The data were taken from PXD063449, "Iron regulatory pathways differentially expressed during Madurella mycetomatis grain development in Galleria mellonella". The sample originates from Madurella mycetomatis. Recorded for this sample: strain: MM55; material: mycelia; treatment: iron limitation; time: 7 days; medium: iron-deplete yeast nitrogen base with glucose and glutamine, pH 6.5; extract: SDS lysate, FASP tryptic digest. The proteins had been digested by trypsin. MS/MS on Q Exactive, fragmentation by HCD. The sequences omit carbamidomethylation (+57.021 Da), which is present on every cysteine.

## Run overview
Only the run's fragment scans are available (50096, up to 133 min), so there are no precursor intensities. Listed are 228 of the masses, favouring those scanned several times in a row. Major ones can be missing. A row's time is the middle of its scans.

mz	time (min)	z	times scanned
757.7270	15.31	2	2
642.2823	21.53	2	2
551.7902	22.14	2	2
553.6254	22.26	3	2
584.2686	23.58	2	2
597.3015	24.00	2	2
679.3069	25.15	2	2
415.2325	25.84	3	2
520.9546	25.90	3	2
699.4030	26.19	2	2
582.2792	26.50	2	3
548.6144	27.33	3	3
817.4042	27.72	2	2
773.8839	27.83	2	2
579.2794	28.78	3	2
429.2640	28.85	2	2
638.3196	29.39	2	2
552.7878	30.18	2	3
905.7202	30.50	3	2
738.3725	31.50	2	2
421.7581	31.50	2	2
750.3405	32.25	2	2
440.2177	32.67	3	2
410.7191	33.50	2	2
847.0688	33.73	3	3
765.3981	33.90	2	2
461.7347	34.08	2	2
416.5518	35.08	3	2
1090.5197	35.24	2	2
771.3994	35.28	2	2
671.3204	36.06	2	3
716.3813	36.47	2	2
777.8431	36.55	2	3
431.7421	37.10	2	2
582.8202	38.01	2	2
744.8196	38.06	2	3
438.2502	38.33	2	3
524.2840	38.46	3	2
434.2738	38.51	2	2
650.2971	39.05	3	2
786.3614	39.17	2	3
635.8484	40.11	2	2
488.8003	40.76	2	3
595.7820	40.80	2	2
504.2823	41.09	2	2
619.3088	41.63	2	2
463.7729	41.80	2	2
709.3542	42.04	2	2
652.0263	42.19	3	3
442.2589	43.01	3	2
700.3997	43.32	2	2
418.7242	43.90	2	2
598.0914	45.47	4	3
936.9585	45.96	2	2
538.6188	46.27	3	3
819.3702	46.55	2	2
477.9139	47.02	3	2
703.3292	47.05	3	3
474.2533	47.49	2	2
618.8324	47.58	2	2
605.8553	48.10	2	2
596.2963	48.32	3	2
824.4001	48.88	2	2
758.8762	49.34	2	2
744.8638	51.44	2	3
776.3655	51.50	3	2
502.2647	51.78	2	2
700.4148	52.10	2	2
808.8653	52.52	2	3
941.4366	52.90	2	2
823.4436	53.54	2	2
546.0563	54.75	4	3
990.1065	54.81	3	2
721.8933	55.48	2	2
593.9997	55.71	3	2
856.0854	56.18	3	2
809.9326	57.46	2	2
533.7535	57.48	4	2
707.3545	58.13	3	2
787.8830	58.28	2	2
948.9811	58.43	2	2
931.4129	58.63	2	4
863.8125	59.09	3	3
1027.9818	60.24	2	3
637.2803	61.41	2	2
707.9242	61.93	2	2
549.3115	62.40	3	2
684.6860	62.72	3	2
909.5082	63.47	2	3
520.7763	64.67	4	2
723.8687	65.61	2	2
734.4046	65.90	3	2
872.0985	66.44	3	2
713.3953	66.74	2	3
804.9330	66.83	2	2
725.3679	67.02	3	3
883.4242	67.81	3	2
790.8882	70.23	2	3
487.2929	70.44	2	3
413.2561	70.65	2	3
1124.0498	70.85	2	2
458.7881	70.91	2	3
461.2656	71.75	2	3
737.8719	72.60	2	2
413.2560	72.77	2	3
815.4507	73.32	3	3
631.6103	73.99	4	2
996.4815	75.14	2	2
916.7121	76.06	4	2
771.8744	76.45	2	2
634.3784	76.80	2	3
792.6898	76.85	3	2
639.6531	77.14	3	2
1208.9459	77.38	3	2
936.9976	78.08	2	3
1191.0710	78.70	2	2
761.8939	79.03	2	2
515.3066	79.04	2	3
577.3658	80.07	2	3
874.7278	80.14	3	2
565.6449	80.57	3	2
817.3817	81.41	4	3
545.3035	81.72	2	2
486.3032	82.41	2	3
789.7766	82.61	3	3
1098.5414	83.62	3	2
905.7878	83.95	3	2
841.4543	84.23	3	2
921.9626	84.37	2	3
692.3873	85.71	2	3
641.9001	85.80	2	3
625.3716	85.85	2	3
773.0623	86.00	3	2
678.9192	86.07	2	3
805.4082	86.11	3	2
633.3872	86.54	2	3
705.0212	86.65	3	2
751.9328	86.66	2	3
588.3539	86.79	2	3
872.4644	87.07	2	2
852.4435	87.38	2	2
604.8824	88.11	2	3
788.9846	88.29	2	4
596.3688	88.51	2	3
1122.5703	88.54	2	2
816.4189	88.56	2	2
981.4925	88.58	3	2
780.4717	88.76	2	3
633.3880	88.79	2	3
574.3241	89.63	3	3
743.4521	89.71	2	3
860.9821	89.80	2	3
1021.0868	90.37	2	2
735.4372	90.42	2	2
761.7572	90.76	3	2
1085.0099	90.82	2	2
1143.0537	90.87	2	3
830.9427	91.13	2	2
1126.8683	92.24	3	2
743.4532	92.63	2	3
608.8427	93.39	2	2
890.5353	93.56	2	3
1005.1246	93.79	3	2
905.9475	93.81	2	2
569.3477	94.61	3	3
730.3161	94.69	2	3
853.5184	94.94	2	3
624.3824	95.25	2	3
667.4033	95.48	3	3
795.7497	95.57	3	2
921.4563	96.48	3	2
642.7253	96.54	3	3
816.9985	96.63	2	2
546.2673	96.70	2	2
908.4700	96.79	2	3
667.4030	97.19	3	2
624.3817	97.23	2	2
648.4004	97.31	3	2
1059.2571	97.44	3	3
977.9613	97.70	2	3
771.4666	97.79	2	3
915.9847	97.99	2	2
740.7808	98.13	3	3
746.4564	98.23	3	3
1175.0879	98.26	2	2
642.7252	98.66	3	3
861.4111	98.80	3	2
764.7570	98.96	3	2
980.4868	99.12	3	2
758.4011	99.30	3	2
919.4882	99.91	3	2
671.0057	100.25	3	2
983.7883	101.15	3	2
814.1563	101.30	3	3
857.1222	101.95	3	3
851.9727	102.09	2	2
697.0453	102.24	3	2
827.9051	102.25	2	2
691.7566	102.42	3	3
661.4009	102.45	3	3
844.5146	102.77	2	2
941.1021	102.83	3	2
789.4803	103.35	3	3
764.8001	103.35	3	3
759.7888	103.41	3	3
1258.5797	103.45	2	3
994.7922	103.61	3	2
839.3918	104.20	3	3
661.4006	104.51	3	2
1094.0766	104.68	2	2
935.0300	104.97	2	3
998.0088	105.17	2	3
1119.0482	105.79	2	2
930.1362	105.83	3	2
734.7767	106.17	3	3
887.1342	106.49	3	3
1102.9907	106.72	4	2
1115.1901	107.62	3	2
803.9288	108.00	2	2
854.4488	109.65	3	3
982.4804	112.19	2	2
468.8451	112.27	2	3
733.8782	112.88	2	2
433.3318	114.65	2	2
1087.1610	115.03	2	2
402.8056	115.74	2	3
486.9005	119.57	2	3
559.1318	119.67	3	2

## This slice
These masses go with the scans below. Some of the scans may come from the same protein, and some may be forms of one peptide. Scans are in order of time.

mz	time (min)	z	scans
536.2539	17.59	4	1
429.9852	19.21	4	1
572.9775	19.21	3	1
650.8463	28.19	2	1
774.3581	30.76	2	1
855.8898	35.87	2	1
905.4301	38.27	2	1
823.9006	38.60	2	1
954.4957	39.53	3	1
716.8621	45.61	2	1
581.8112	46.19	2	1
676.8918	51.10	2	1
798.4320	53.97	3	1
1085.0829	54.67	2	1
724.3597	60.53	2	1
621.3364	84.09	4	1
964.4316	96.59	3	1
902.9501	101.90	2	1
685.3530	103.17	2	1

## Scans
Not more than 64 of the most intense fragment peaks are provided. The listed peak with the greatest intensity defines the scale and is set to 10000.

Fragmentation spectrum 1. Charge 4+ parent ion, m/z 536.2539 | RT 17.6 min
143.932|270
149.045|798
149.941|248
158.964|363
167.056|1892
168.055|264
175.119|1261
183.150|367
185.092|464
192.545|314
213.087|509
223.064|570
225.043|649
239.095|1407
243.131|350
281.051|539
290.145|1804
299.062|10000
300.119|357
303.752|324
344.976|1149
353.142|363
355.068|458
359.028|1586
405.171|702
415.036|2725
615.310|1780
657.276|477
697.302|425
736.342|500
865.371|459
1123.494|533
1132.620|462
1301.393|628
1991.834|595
Assignments:
m/z 175.119: y1 +R
m/z 290.145: y2 +D
m/z 405.171: y3 +D
m/z 615.310: y5 +PL
m/z 1123.494: y9
m/z 736.342: y12²⁺ +PNH
What it could be:
  KPDTTQPNHEQNHPLDDR	good, 90%

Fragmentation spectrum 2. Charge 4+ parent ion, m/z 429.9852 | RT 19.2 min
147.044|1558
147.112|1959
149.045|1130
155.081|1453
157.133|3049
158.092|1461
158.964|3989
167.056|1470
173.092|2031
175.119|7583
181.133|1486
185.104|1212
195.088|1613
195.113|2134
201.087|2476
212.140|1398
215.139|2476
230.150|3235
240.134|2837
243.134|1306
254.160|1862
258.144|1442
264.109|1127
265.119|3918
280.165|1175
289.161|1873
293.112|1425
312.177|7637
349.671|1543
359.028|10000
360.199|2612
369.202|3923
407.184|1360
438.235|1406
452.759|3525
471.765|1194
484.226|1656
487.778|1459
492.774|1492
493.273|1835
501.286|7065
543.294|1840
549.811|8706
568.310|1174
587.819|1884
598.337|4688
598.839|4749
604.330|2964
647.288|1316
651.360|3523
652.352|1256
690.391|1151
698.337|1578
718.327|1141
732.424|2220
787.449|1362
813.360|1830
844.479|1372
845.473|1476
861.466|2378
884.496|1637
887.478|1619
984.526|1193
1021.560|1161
Assignments:
m/z 175.119: y1 +R
m/z 312.177: y2 +H
m/z 651.360: y5 +PLE
m/z 452.759: y7²⁺ +PR
m/z 501.286: y8²⁺ +P
m/z 549.811: y9²⁺ +P
m/z 598.337: y10²⁺ +P
m/z 293.112: b2 +YE
m/z 158.092: y1-NH3
m/z 887.478: y7-NH3
m/z 984.526: y8-NH3
m/z 492.774: y8-NH3²⁺
m/z 265.119: a2
m/z 690.391: int. PPRPLE
m/z 493.273: y8-NH3²⁺+i
m/z 598.839: y10²⁺+i
What it could be:
  YETKPPPPRPLEHR	firm, 99%

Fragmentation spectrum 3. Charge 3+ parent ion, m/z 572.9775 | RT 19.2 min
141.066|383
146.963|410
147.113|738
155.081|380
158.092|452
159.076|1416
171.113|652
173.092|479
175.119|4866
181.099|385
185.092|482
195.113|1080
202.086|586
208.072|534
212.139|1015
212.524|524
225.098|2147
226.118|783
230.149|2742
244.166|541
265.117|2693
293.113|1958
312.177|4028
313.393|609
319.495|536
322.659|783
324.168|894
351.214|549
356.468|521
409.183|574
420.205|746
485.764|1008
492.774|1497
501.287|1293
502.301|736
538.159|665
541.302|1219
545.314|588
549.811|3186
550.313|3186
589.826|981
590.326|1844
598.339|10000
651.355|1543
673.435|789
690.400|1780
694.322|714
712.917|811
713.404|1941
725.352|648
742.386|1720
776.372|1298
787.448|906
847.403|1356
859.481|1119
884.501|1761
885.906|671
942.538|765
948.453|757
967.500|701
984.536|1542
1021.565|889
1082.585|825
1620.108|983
Same neutral mass as scan 2, at another charge and at about the same time. Shared peaks include scan 2's b2, y1, y2, y5, y8²⁺, y9²⁺ and y10²⁺.
Assignments:
m/z 175.119: y1 +R
m/z 312.177: y2 +H
m/z 651.355: y5 +PLE
m/z 501.287: y8²⁺ +PPR
m/z 549.811: y9²⁺ +P
m/z 598.339: y10²⁺ +P
m/z 712.917: y12²⁺ +TK
m/z 293.113: b2 +YE
m/z 158.092: y1-NH3
m/z 984.536: y8-NH3
m/z 492.774: y8-NH3²⁺
m/z 541.302: y9-NH3²⁺
m/z 589.826: y10-NH3²⁺
m/z 265.117: a2
m/z 195.113: int. PP
m/z 212.139: int. TK-H2O
m/z 230.149: int. TK
m/z 351.214: int. PPR
m/z 550.313: y9²⁺+i
What it could be:
  YETKPPPPRPLEHR	firm, 99%

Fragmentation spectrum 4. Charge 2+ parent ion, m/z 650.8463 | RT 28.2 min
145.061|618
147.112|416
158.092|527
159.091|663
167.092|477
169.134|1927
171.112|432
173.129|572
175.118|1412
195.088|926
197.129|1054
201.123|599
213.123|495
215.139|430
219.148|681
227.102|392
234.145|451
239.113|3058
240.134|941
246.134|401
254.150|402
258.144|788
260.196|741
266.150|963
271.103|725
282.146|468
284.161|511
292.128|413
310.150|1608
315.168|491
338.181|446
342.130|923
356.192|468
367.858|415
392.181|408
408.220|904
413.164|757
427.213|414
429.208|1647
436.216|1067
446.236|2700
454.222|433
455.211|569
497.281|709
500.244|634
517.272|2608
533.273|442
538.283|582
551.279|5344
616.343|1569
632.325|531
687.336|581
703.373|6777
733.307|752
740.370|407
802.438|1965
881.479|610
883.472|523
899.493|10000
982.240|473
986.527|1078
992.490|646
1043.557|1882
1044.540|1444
Assignments:
m/z 175.118: y1 +R
m/z 446.236: y4 +PSS
m/z 517.272: y5 +A
m/z 616.343: y6 +V
m/z 703.373: y7 +S
m/z 802.438: y8 +V
m/z 899.493: y9 +P
m/z 986.527: y10 +S
m/z 1043.557: y11 +G
m/z 145.061: b2 +GS
m/z 258.144: b3 +L
m/z 315.168: b4 +G
m/z 158.092: y1-NH3
m/z 429.208: y4-NH3
m/z 500.244: y5-NH3
m/z 881.479: y9-H2O
m/z 240.134: b3-H2O
m/z 169.134: int. PV-CO
m/z 171.112: int. LG
m/z 173.129: int. SL-CO
m/z 197.129: int. PV
m/z 201.123: int. SL
m/z 266.150: int. SPV-H2O
m/z 284.161: int. SPV
What it could be:
  GSLGSPVSVAPSSR	firm, 99%

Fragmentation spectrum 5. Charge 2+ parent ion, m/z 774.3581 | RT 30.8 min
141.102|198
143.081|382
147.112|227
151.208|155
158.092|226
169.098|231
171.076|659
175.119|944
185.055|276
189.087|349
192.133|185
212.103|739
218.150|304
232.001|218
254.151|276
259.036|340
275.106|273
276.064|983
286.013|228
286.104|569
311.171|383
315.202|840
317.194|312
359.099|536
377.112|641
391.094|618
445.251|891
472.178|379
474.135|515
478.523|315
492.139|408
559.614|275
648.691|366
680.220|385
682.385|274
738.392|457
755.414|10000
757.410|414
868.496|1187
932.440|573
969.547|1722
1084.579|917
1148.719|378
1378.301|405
Assignments:
m/z 175.119: y1 +R
m/z 317.194: y3 +AA
m/z 445.251: y5 +GA
m/z 755.414: y8 +PNV
m/z 868.496: y9 +L
m/z 969.547: y10 +T
m/z 1084.579: y11 +D
m/z 189.087: b2 +ST
m/z 680.220: b6
m/z 158.092: y1-NH3
m/z 738.392: y8-NH3
m/z 171.076: b2-H2O
m/z 286.104: b3-H2O
m/z 143.081: int. AA
m/z 212.103: int. PN
m/z 276.064: int. DC
m/z 311.171: int. PNV
m/z 359.099: int. TDC-H2O
m/z 377.112: int. TDC
m/z 391.094: int. DCD
m/z 492.139: int. TDCD
What it could be:
  STDCDTLPNVGAAAR	firm, 99%

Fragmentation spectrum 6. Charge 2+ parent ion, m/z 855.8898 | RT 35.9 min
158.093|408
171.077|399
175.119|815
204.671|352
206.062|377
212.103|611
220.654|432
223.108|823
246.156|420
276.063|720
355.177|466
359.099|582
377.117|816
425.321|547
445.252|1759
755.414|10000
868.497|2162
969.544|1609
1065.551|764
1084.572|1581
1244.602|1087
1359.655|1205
Against scan 5, this peptide measures about 163.06 Da heavier. The peaks in common include scan 5's y1, y5, y8, y9, y10 and y11.
Assignments:
m/z 175.119: y1 +R
m/z 246.156: y2 +A
m/z 445.252: y5 +GAA
m/z 755.414: y8 +PNV
m/z 868.497: y9 +L
m/z 969.544: y10 +T
m/z 1084.572: y11 +D
m/z 1244.602: y12 +C
m/z 158.093: y1-NH3
m/z 223.108: a2
m/z 212.103: int. PN
m/z 276.063: int. DC
What it could be:
  YSTDCDTLPNVGAAAR	firm, 99%

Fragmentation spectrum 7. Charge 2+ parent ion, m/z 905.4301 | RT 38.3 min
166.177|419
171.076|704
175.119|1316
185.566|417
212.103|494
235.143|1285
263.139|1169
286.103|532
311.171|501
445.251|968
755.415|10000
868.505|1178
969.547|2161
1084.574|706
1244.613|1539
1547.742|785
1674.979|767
Relative to scan 6, the neutral mass is about 99.08 Da heavier. The peaks in common include that scan's y1, y5, y8, y9, y10, y11 and y12.
Assignments:
m/z 175.119: y1 +R
m/z 445.251: y5
m/z 755.415: y8 +PNV
m/z 868.505: y9 +L
m/z 969.547: y10 +T
m/z 1084.574: y11 +D
m/z 1244.613: y12 +C
m/z 263.139: b2 +VY
m/z 235.143: a2
m/z 212.103: int. PN
m/z 311.171: int. PNV
What it could be:
  VYSTDCDTLPNVGAAAR	good, 90%

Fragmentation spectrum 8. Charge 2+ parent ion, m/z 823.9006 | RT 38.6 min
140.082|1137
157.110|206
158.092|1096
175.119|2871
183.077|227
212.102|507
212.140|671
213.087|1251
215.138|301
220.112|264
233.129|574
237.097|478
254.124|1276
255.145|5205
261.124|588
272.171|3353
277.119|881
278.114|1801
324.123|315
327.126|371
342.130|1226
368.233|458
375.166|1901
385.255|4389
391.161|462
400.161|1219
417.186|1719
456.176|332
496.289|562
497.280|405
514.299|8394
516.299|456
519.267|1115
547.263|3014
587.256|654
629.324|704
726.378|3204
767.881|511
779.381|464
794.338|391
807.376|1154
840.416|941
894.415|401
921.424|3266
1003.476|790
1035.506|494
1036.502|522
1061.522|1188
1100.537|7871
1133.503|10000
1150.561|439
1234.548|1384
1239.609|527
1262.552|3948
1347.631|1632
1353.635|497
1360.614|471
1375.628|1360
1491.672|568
Assignments:
m/z 175.119: y1 +R
m/z 272.171: y2 +P
m/z 385.255: y3 +L
m/z 514.299: y4 +E
m/z 629.324: y5 +D
m/z 726.378: y6 +P
m/z 840.416: y7 +N
m/z 1003.476: y8 +Y
m/z 1100.537: y9 +P
m/z 277.119: b2 +(ac)-AY
m/z 391.161: b3 +N
m/z 547.263: b4 +R
m/z 807.376: b6 +PY
m/z 921.424: b7 +N
m/z 1133.503: b9 +PD
m/z 1262.552: b10 +E
m/z 1375.628: b11 +L
m/z 157.110: y1-H2O
m/z 158.092: y1-NH3
m/z 255.145: y2-NH3
m/z 368.233: y3-NH3
m/z 496.289: y4-H2O
m/z 1239.609: y10-NH3
m/z 519.267: a4
m/z 779.381: a6
m/z 1234.548: a10
m/z 1347.631: a11
m/z 212.102: int. NP
m/z 213.087: int. PD
m/z 233.129: int. PY-CO
m/z 261.124: int. PY
m/z 278.114: int. YN
m/z 342.130: int. PDE
m/z 375.166: int. PYN
m/z 456.176: int. NPDE
What it could be:
  (ac)-AYNRPYNPDELPR	firm, 99%

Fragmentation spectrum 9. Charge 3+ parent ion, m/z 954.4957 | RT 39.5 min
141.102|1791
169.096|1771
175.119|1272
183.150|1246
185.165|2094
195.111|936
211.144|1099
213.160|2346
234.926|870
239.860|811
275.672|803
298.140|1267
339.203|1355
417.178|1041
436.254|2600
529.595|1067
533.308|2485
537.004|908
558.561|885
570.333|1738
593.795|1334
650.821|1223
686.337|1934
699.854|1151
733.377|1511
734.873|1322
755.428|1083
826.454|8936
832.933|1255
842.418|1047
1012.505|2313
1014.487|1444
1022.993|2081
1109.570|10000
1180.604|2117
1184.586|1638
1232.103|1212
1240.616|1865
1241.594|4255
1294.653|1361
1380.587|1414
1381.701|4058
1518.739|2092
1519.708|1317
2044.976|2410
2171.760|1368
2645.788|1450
Assignments:
m/z 175.119: y1 +R
m/z 570.333: y5
m/z 826.454: y8 +ANA
m/z 1012.505: y10 +AD
m/z 1109.570: y11 +P
m/z 1180.604: y12 +A
m/z 1294.653: y13 +N
m/z 1381.701: y14 +S
m/z 1518.739: y15 +H
m/z 2044.976: y20
m/z 1022.993: y20²⁺
m/z 1240.616: y24²⁺
m/z 213.160: b2 +LV
m/z 1014.487: y20-NH3²⁺
m/z 1232.103: y24-NH3²⁺
m/z 185.165: a2
m/z 141.102: int. AP-CO
m/z 169.096: int. AP
m/z 183.150: int. PL-CO
m/z 195.111: int. PP
m/z 211.144: int. PL
m/z 298.140: int. PAE
m/z 339.203: int. PLQ
m/z 436.254: int. PPLQ
m/z 533.308: int. PPPLQ
What it could be:
  LVAPPPLQPAETQHSNAPADANAGPQIR isolated at M+1	good, 90%

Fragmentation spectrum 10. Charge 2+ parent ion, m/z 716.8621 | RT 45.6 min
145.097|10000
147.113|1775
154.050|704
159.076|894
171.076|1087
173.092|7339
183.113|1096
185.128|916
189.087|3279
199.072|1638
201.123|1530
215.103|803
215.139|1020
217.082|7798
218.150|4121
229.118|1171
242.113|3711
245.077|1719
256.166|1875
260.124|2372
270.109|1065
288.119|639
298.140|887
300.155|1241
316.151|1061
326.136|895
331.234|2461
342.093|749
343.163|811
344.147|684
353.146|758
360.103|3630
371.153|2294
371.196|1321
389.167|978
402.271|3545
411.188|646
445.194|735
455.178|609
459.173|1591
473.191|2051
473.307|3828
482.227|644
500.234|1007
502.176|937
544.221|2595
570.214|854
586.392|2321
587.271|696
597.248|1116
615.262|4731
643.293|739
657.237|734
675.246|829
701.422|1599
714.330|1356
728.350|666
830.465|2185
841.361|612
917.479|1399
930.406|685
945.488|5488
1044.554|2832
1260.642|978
Assignments:
m/z 147.113: y1 +K
m/z 218.150: y2 +A
m/z 331.234: y3 +I
m/z 402.271: y4 +A
m/z 473.307: y5 +A
m/z 586.392: y6 +I
m/z 701.422: y7 +D
m/z 830.465: y8 +E
m/z 945.488: y9 +D
m/z 1044.554: y10 +V
m/z 1260.642: y12 +SE
m/z 173.092: b2 +TA
m/z 260.124: b3 +S
m/z 389.167: b4 +E
m/z 201.123: y2-NH3
m/z 242.113: b3-H2O
m/z 371.153: b4-H2O
m/z 145.097: a2
m/z 159.076: int. AS
m/z 185.128: int. IA
m/z 189.087: int. SE-CO
m/z 199.072: int. SE-H2O
m/z 215.103: int. VD
m/z 217.082: int. SE
m/z 229.118: int. EV
m/z 245.077: int. DE
m/z 256.166: int. IAA
m/z 270.109: int. ASE-H2O
m/z 288.119: int. ASE
m/z 298.140: int. SEV-H2O
m/z 300.155: int. DIA
m/z 316.151: int. SEV
m/z 326.136: int. EVD-H2O
m/z 342.093: int. DED-H2O
m/z 344.147: int. EVD
m/z 360.103: int. DED
m/z 371.196: int. DIAA
m/z 459.173: int. VDED
m/z 473.191: int. EVDE
What it could be:
  TASEVDEDIAAIAK	firm, 99%

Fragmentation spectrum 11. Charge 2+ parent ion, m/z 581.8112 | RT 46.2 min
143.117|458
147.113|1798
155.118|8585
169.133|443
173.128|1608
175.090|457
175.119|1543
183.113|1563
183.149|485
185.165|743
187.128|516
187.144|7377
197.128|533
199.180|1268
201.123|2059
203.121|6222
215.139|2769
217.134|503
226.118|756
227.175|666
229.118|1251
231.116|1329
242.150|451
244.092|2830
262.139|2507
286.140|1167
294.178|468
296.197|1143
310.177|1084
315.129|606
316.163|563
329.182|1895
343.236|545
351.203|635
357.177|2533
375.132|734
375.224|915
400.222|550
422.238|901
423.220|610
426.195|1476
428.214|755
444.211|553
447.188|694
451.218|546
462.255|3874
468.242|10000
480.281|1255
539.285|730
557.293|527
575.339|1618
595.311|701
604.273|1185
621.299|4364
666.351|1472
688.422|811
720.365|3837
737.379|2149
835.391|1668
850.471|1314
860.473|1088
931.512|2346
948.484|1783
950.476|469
Assignments:
m/z 175.119: y1 +R
m/z 621.299: y5
m/z 720.365: y6 +V
m/z 835.391: y7 +D
m/z 948.484: y8 +L
m/z 215.139: b2 +TL
m/z 604.273: y5-NH3
m/z 197.128: b2-H2O
m/z 187.144: a2
m/z 447.188: int. PGYE
What it could be:
  TLLDVPGYER	firm, 99%
Another precursor seems to contribute: VTIIAADGLYK (2+), giving y1 147.113, b2 201.123, y2 310.177, y4 480.281, y5 595.311, y7 737.379, y8 850.471

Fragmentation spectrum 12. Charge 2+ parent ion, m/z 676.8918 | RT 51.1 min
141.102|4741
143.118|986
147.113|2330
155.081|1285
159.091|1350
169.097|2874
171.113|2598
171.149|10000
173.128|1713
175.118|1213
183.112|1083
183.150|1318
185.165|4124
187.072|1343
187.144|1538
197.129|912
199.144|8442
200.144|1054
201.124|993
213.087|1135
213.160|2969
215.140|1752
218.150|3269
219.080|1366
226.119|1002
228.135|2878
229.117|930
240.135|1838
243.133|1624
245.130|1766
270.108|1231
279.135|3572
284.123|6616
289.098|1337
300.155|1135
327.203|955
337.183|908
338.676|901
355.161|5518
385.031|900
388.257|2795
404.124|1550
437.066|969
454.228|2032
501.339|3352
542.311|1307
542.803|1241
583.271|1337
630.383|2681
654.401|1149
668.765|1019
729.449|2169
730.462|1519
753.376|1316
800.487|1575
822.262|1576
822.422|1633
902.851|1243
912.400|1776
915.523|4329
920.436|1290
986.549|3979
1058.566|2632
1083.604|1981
Assignments:
m/z 147.113: y1 +K
m/z 218.150: y2 +A
m/z 388.257: y4 +GL
m/z 501.339: y5 +L
m/z 630.383: y6 +E
m/z 729.449: y7 +V
m/z 800.487: y8 +A
m/z 915.523: y9 +D
m/z 986.549: y10 +A
m/z 1083.604: y11 +P
m/z 542.311: y11²⁺
m/z 199.144: b2 +VV
m/z 201.124: y2-NH3
m/z 171.149: a2
m/z 240.135: int. APA
m/z 284.123: int. PAD
m/z 300.155: int. AVE
m/z 355.161: int. APAD
m/z 454.228: int. PADAV
m/z 583.271: int. PADAVE
What it could be:
  VVAPADAVELGLAK	firm, 99%

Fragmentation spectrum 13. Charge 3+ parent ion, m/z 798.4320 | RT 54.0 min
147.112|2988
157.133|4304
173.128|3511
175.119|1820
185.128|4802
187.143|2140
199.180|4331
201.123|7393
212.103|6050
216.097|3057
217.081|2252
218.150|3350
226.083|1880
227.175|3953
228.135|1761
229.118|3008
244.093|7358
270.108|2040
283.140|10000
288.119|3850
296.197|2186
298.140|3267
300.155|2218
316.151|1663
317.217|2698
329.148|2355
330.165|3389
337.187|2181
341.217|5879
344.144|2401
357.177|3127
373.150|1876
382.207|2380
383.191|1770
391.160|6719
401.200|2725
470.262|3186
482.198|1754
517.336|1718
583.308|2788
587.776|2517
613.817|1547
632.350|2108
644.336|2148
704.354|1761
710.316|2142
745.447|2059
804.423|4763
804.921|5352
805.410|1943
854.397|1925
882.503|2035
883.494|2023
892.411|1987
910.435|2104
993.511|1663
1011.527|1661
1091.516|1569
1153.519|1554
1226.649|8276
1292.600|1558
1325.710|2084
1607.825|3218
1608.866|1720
Assignments:
m/z 147.112: y1 +K
m/z 218.150: y2 +A
m/z 317.217: y3 +V
m/z 517.336: y5 +TV
m/z 632.350: y6 +D
m/z 745.447: y7 +L
m/z 1226.649: y11
m/z 613.817: y11²⁺
m/z 1325.710: y12 +V
m/z 1607.825: y15 +PNA
m/z 804.423: y15²⁺
m/z 185.128: b2 +LA
m/z 401.200: b4 +TD
m/z 882.503: b9
m/z 201.123: y2-NH3
m/z 383.191: b4-H2O
m/z 583.308: b6-H2O
m/z 157.133: a2
m/z 270.108: int. ATD-H2O
m/z 283.140: int. APN
m/z 288.119: int. ATD
m/z 298.140: int. DLS-H2O
m/z 316.151: int. DLS
m/z 330.165: int. TDL
m/z 382.207: int. PNAV
m/z 482.198: int. SQEH
m/z 804.921: y15²⁺+i
What it could be:
  LATDLSLAPNAVSQEHLDTVVAK isolated at M+1	firm, 99%

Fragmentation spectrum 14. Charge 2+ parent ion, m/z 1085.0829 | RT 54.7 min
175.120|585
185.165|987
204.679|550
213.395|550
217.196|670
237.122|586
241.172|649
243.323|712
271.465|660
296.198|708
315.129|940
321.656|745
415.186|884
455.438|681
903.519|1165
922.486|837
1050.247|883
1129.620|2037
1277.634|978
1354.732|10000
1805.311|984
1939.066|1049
Assignments:
m/z 175.120: y1 +R
m/z 903.519: y9
m/z 1129.620: y11 +PE
m/z 1354.732: y13 +PQ
m/z 185.165: a2
m/z 315.129: int. AQD
What it could be:
  LVAQDSSIPQPESTAVISGIR isolated at M+1	tentative, 60%
  anything else	tentative, 40%

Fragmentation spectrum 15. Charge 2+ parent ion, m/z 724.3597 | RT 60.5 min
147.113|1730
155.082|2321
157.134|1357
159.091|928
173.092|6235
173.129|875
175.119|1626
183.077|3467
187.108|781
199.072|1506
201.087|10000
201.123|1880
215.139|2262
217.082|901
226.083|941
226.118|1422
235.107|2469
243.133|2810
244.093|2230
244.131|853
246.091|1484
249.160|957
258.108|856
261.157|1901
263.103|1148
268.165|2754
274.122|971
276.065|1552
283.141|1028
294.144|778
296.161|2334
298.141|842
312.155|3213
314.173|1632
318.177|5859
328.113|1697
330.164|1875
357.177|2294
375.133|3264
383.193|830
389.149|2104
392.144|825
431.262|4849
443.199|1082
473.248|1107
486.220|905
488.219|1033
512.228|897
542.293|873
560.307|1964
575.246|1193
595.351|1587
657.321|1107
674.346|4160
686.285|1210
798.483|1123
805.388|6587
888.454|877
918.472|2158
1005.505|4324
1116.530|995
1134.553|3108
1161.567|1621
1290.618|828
Assignments:
m/z 147.113: y1 +K
m/z 261.157: y2 +N
m/z 318.177: y3 +G
m/z 431.262: y4 +L
m/z 560.307: y5 +E
m/z 674.346: y6 +N
m/z 805.388: y7 +M
m/z 918.472: y8 +I
m/z 1005.505: y9 +S
m/z 1134.553: y10 +E
m/z 201.087: b2 +EA
m/z 314.173: b3 +I
m/z 244.131: y2-NH3
m/z 542.293: y5-H2O
m/z 657.321: y6-NH3
m/z 1116.530: y10-H2O
m/z 183.077: b2-H2O
m/z 296.161: b3-H2O
m/z 173.092: a2
m/z 173.129: int. SI-CO
m/z 199.072: int. ES-H2O
m/z 201.123: int. SI
m/z 215.139: int. IE-CO
m/z 217.082: int. ES
m/z 226.083: int. NE-H2O
m/z 243.133: int. IE
m/z 244.093: int. NE
m/z 246.091: int. MN
m/z 312.155: int. IES-H2O
m/z 330.164: int. IES
m/z 357.177: int. NEL
m/z 375.133: int. MNE
m/z 488.219: int. IMNE
What it could be:
  EAIESIMNELGNK	firm, 99%

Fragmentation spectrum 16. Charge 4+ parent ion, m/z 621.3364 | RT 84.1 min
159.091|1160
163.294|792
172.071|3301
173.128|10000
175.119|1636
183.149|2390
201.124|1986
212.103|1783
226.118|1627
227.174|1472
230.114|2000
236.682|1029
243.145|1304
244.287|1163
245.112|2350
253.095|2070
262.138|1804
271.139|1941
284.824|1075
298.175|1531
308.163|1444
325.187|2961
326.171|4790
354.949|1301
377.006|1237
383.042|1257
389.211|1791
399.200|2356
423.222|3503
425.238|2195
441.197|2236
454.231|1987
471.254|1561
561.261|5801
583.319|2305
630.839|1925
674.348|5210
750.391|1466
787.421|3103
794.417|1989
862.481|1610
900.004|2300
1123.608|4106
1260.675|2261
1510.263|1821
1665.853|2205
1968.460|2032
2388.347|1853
Assignments:
m/z 262.138: y2 +DK
m/z 399.200: y3 +H
m/z 583.319: y5 +AL
m/z 1123.608: y10
m/z 1260.675: y11 +H
m/z 630.839: y11²⁺
m/z 794.417: y14²⁺ +DVI
m/z 201.124: b2 +SL
m/z 471.254: b5 +GNV
m/z 245.112: y2-NH3
m/z 454.231: b5-NH3
m/z 173.128: a2
m/z 271.139: int. GNV
m/z 326.171: int. DPL
m/z 425.238: int. VDPL
m/z 441.197: int. DPLD
What it could be:
  SLGNVVDPLDVIHGIELQALHDK	good, 90%

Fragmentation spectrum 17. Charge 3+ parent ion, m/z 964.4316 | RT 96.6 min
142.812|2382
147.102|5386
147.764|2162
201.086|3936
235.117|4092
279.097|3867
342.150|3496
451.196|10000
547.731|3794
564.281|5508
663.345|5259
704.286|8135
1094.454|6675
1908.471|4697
Assignments:
m/z 451.196: y4
m/z 564.281: y5 +L
m/z 663.345: y6 +V
m/z 1094.454: b8
What it could be:
  YPEWDQQFENSAAEAAYDIVLGCSK	tentative, 60%
  anything else	tentative, 40%

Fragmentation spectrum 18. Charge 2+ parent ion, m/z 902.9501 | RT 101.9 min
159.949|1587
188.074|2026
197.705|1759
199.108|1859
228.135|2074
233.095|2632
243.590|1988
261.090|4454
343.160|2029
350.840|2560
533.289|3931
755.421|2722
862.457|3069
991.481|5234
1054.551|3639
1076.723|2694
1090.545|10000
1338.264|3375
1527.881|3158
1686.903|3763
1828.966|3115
Assignments:
m/z 533.289: y4
m/z 862.457: y7 +TID
m/z 991.481: y8 +E
m/z 1090.545: y9 +V
m/z 261.090: b2 +ME
m/z 233.095: a2
m/z 228.135: int. LN
m/z 343.160: int. IDN
What it could be:
  MELNNLVETIDNLMR	good, 90%

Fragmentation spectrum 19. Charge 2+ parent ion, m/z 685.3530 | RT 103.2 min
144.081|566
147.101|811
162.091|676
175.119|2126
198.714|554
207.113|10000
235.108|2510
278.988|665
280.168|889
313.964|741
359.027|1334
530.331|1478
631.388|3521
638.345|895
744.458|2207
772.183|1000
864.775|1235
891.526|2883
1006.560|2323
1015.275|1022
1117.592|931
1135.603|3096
Assignments:
m/z 175.119: y1 +R
m/z 530.331: y4 +EIL
m/z 631.388: y5 +T
m/z 744.458: y6 +L
m/z 891.526: y7 +F
m/z 1006.560: y8 +D
m/z 1135.603: y9 +E
m/z 235.108: b2 +SF
m/z 1117.592: y9-H2O
m/z 207.113: a2
What it could be:
  SFEDFLTEILR	firm, 99%

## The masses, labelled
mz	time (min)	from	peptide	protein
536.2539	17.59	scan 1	KPDTTQPNHEQNHPLDDR	EDC4-like protein pdc1 beta-propeller domain-containing protein (A0A175W282)
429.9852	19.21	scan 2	YETKPPPPRPLEHR	Programmed cell death protein 6 (A0A175W7C6)
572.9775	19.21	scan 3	YETKPPPPRPLEHR	Programmed cell death protein 6 (A0A175W7C6)
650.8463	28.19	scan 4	GSLGSPVSVAPSSR	Programmed cell death protein 6 (A0A175W7C6)
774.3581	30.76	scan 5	STDCDTLPNVGAAAR	Probable beta-glucosidase btgE (A0A175W4K7)
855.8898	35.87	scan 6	YSTDCDTLPNVGAAAR	Probable beta-glucosidase btgE (A0A175W4K7)
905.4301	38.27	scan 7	VYSTDCDTLPNVGAAAR	Probable beta-glucosidase btgE (A0A175W4K7)
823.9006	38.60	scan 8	(ac)-AYNRPYNPDELPR	Programmed cell death protein 6 (A0A175W7C6)
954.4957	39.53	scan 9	LVAPPPLQPAETQHSNAPADANAGPQIR isolated at M+1	EDC4-like protein pdc1 beta-propeller domain-containing protein (A0A175W282)
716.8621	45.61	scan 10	TASEVDEDIAAIAK	Probable beta-glucosidase btgE (A0A175W4K7)
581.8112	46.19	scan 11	TLLDVPGYER	valine--tRNA ligase (A0A175VZV9)
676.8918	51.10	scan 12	VVAPADAVELGLAK	EDC4-like protein pdc1 beta-propeller domain-containing protein (A0A175W282)
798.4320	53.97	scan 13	LATDLSLAPNAVSQEHLDTVVAK isolated at M+1	EDC4-like protein pdc1 beta-propeller domain-containing protein (A0A175W282)
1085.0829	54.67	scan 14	LVAQDSSIPQPESTAVISGIR isolated at M+1 (uncertain)	EDC4-like protein pdc1 beta-propeller domain-containing protein (A0A175W282), if the peptide is right
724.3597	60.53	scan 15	EAIESIMNELGNK	Probable beta-glucosidase btgE (A0A175W4K7)
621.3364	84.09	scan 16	SLGNVVDPLDVIHGIELQALHDK	valine--tRNA ligase (A0A175VZV9)
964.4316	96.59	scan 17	YPEWDQQFENSAAEAAYDIVLGCSK (uncertain)	valine--tRNA ligase (A0A175VZV9), if the peptide is right
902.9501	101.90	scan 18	MELNNLVETIDNLMR	EDC4-like protein pdc1 beta-propeller domain-containing protein (A0A175W282)
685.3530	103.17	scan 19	SFEDFLTEILR	Programmed cell death protein 6 (A0A175W7C6)

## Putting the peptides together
- Scans 1, 9, 12, 13 and 18: 5 peptides of EDC4-like protein pdc1 beta-propeller domain-containing protein (MMYC01_205775, A0A175W282). These scans cover residues 358-375, 1012-1025, 1029-1056, 1170-1192 and 1503-1517 of its 1668 residues. Scan 14 may belong here too.
- Scans 2, 3, 4, 8 and 19: 4 peptides of Programmed cell death protein 6 (MMYC01_203027, A0A175W7C6). These scans cover residues 2-14, 22-49 and 264-274 of its 277 residues.
- Scans 5, 6, 7, 10 and 15: 5 peptides of Probable beta-glucosidase btgE (MMYC01_206987, A0A175W4K7). These scans cover residues 273-286, 294-310 and 476-488 of its 519 residues.
- Scans 11 and 16: 2 peptides of valine--tRNA ligase (MMYC01_205327, A0A175VZV9). These scans cover residues 327-336 and 706-728 of its 1108 residues. Scan 17 may belong here too.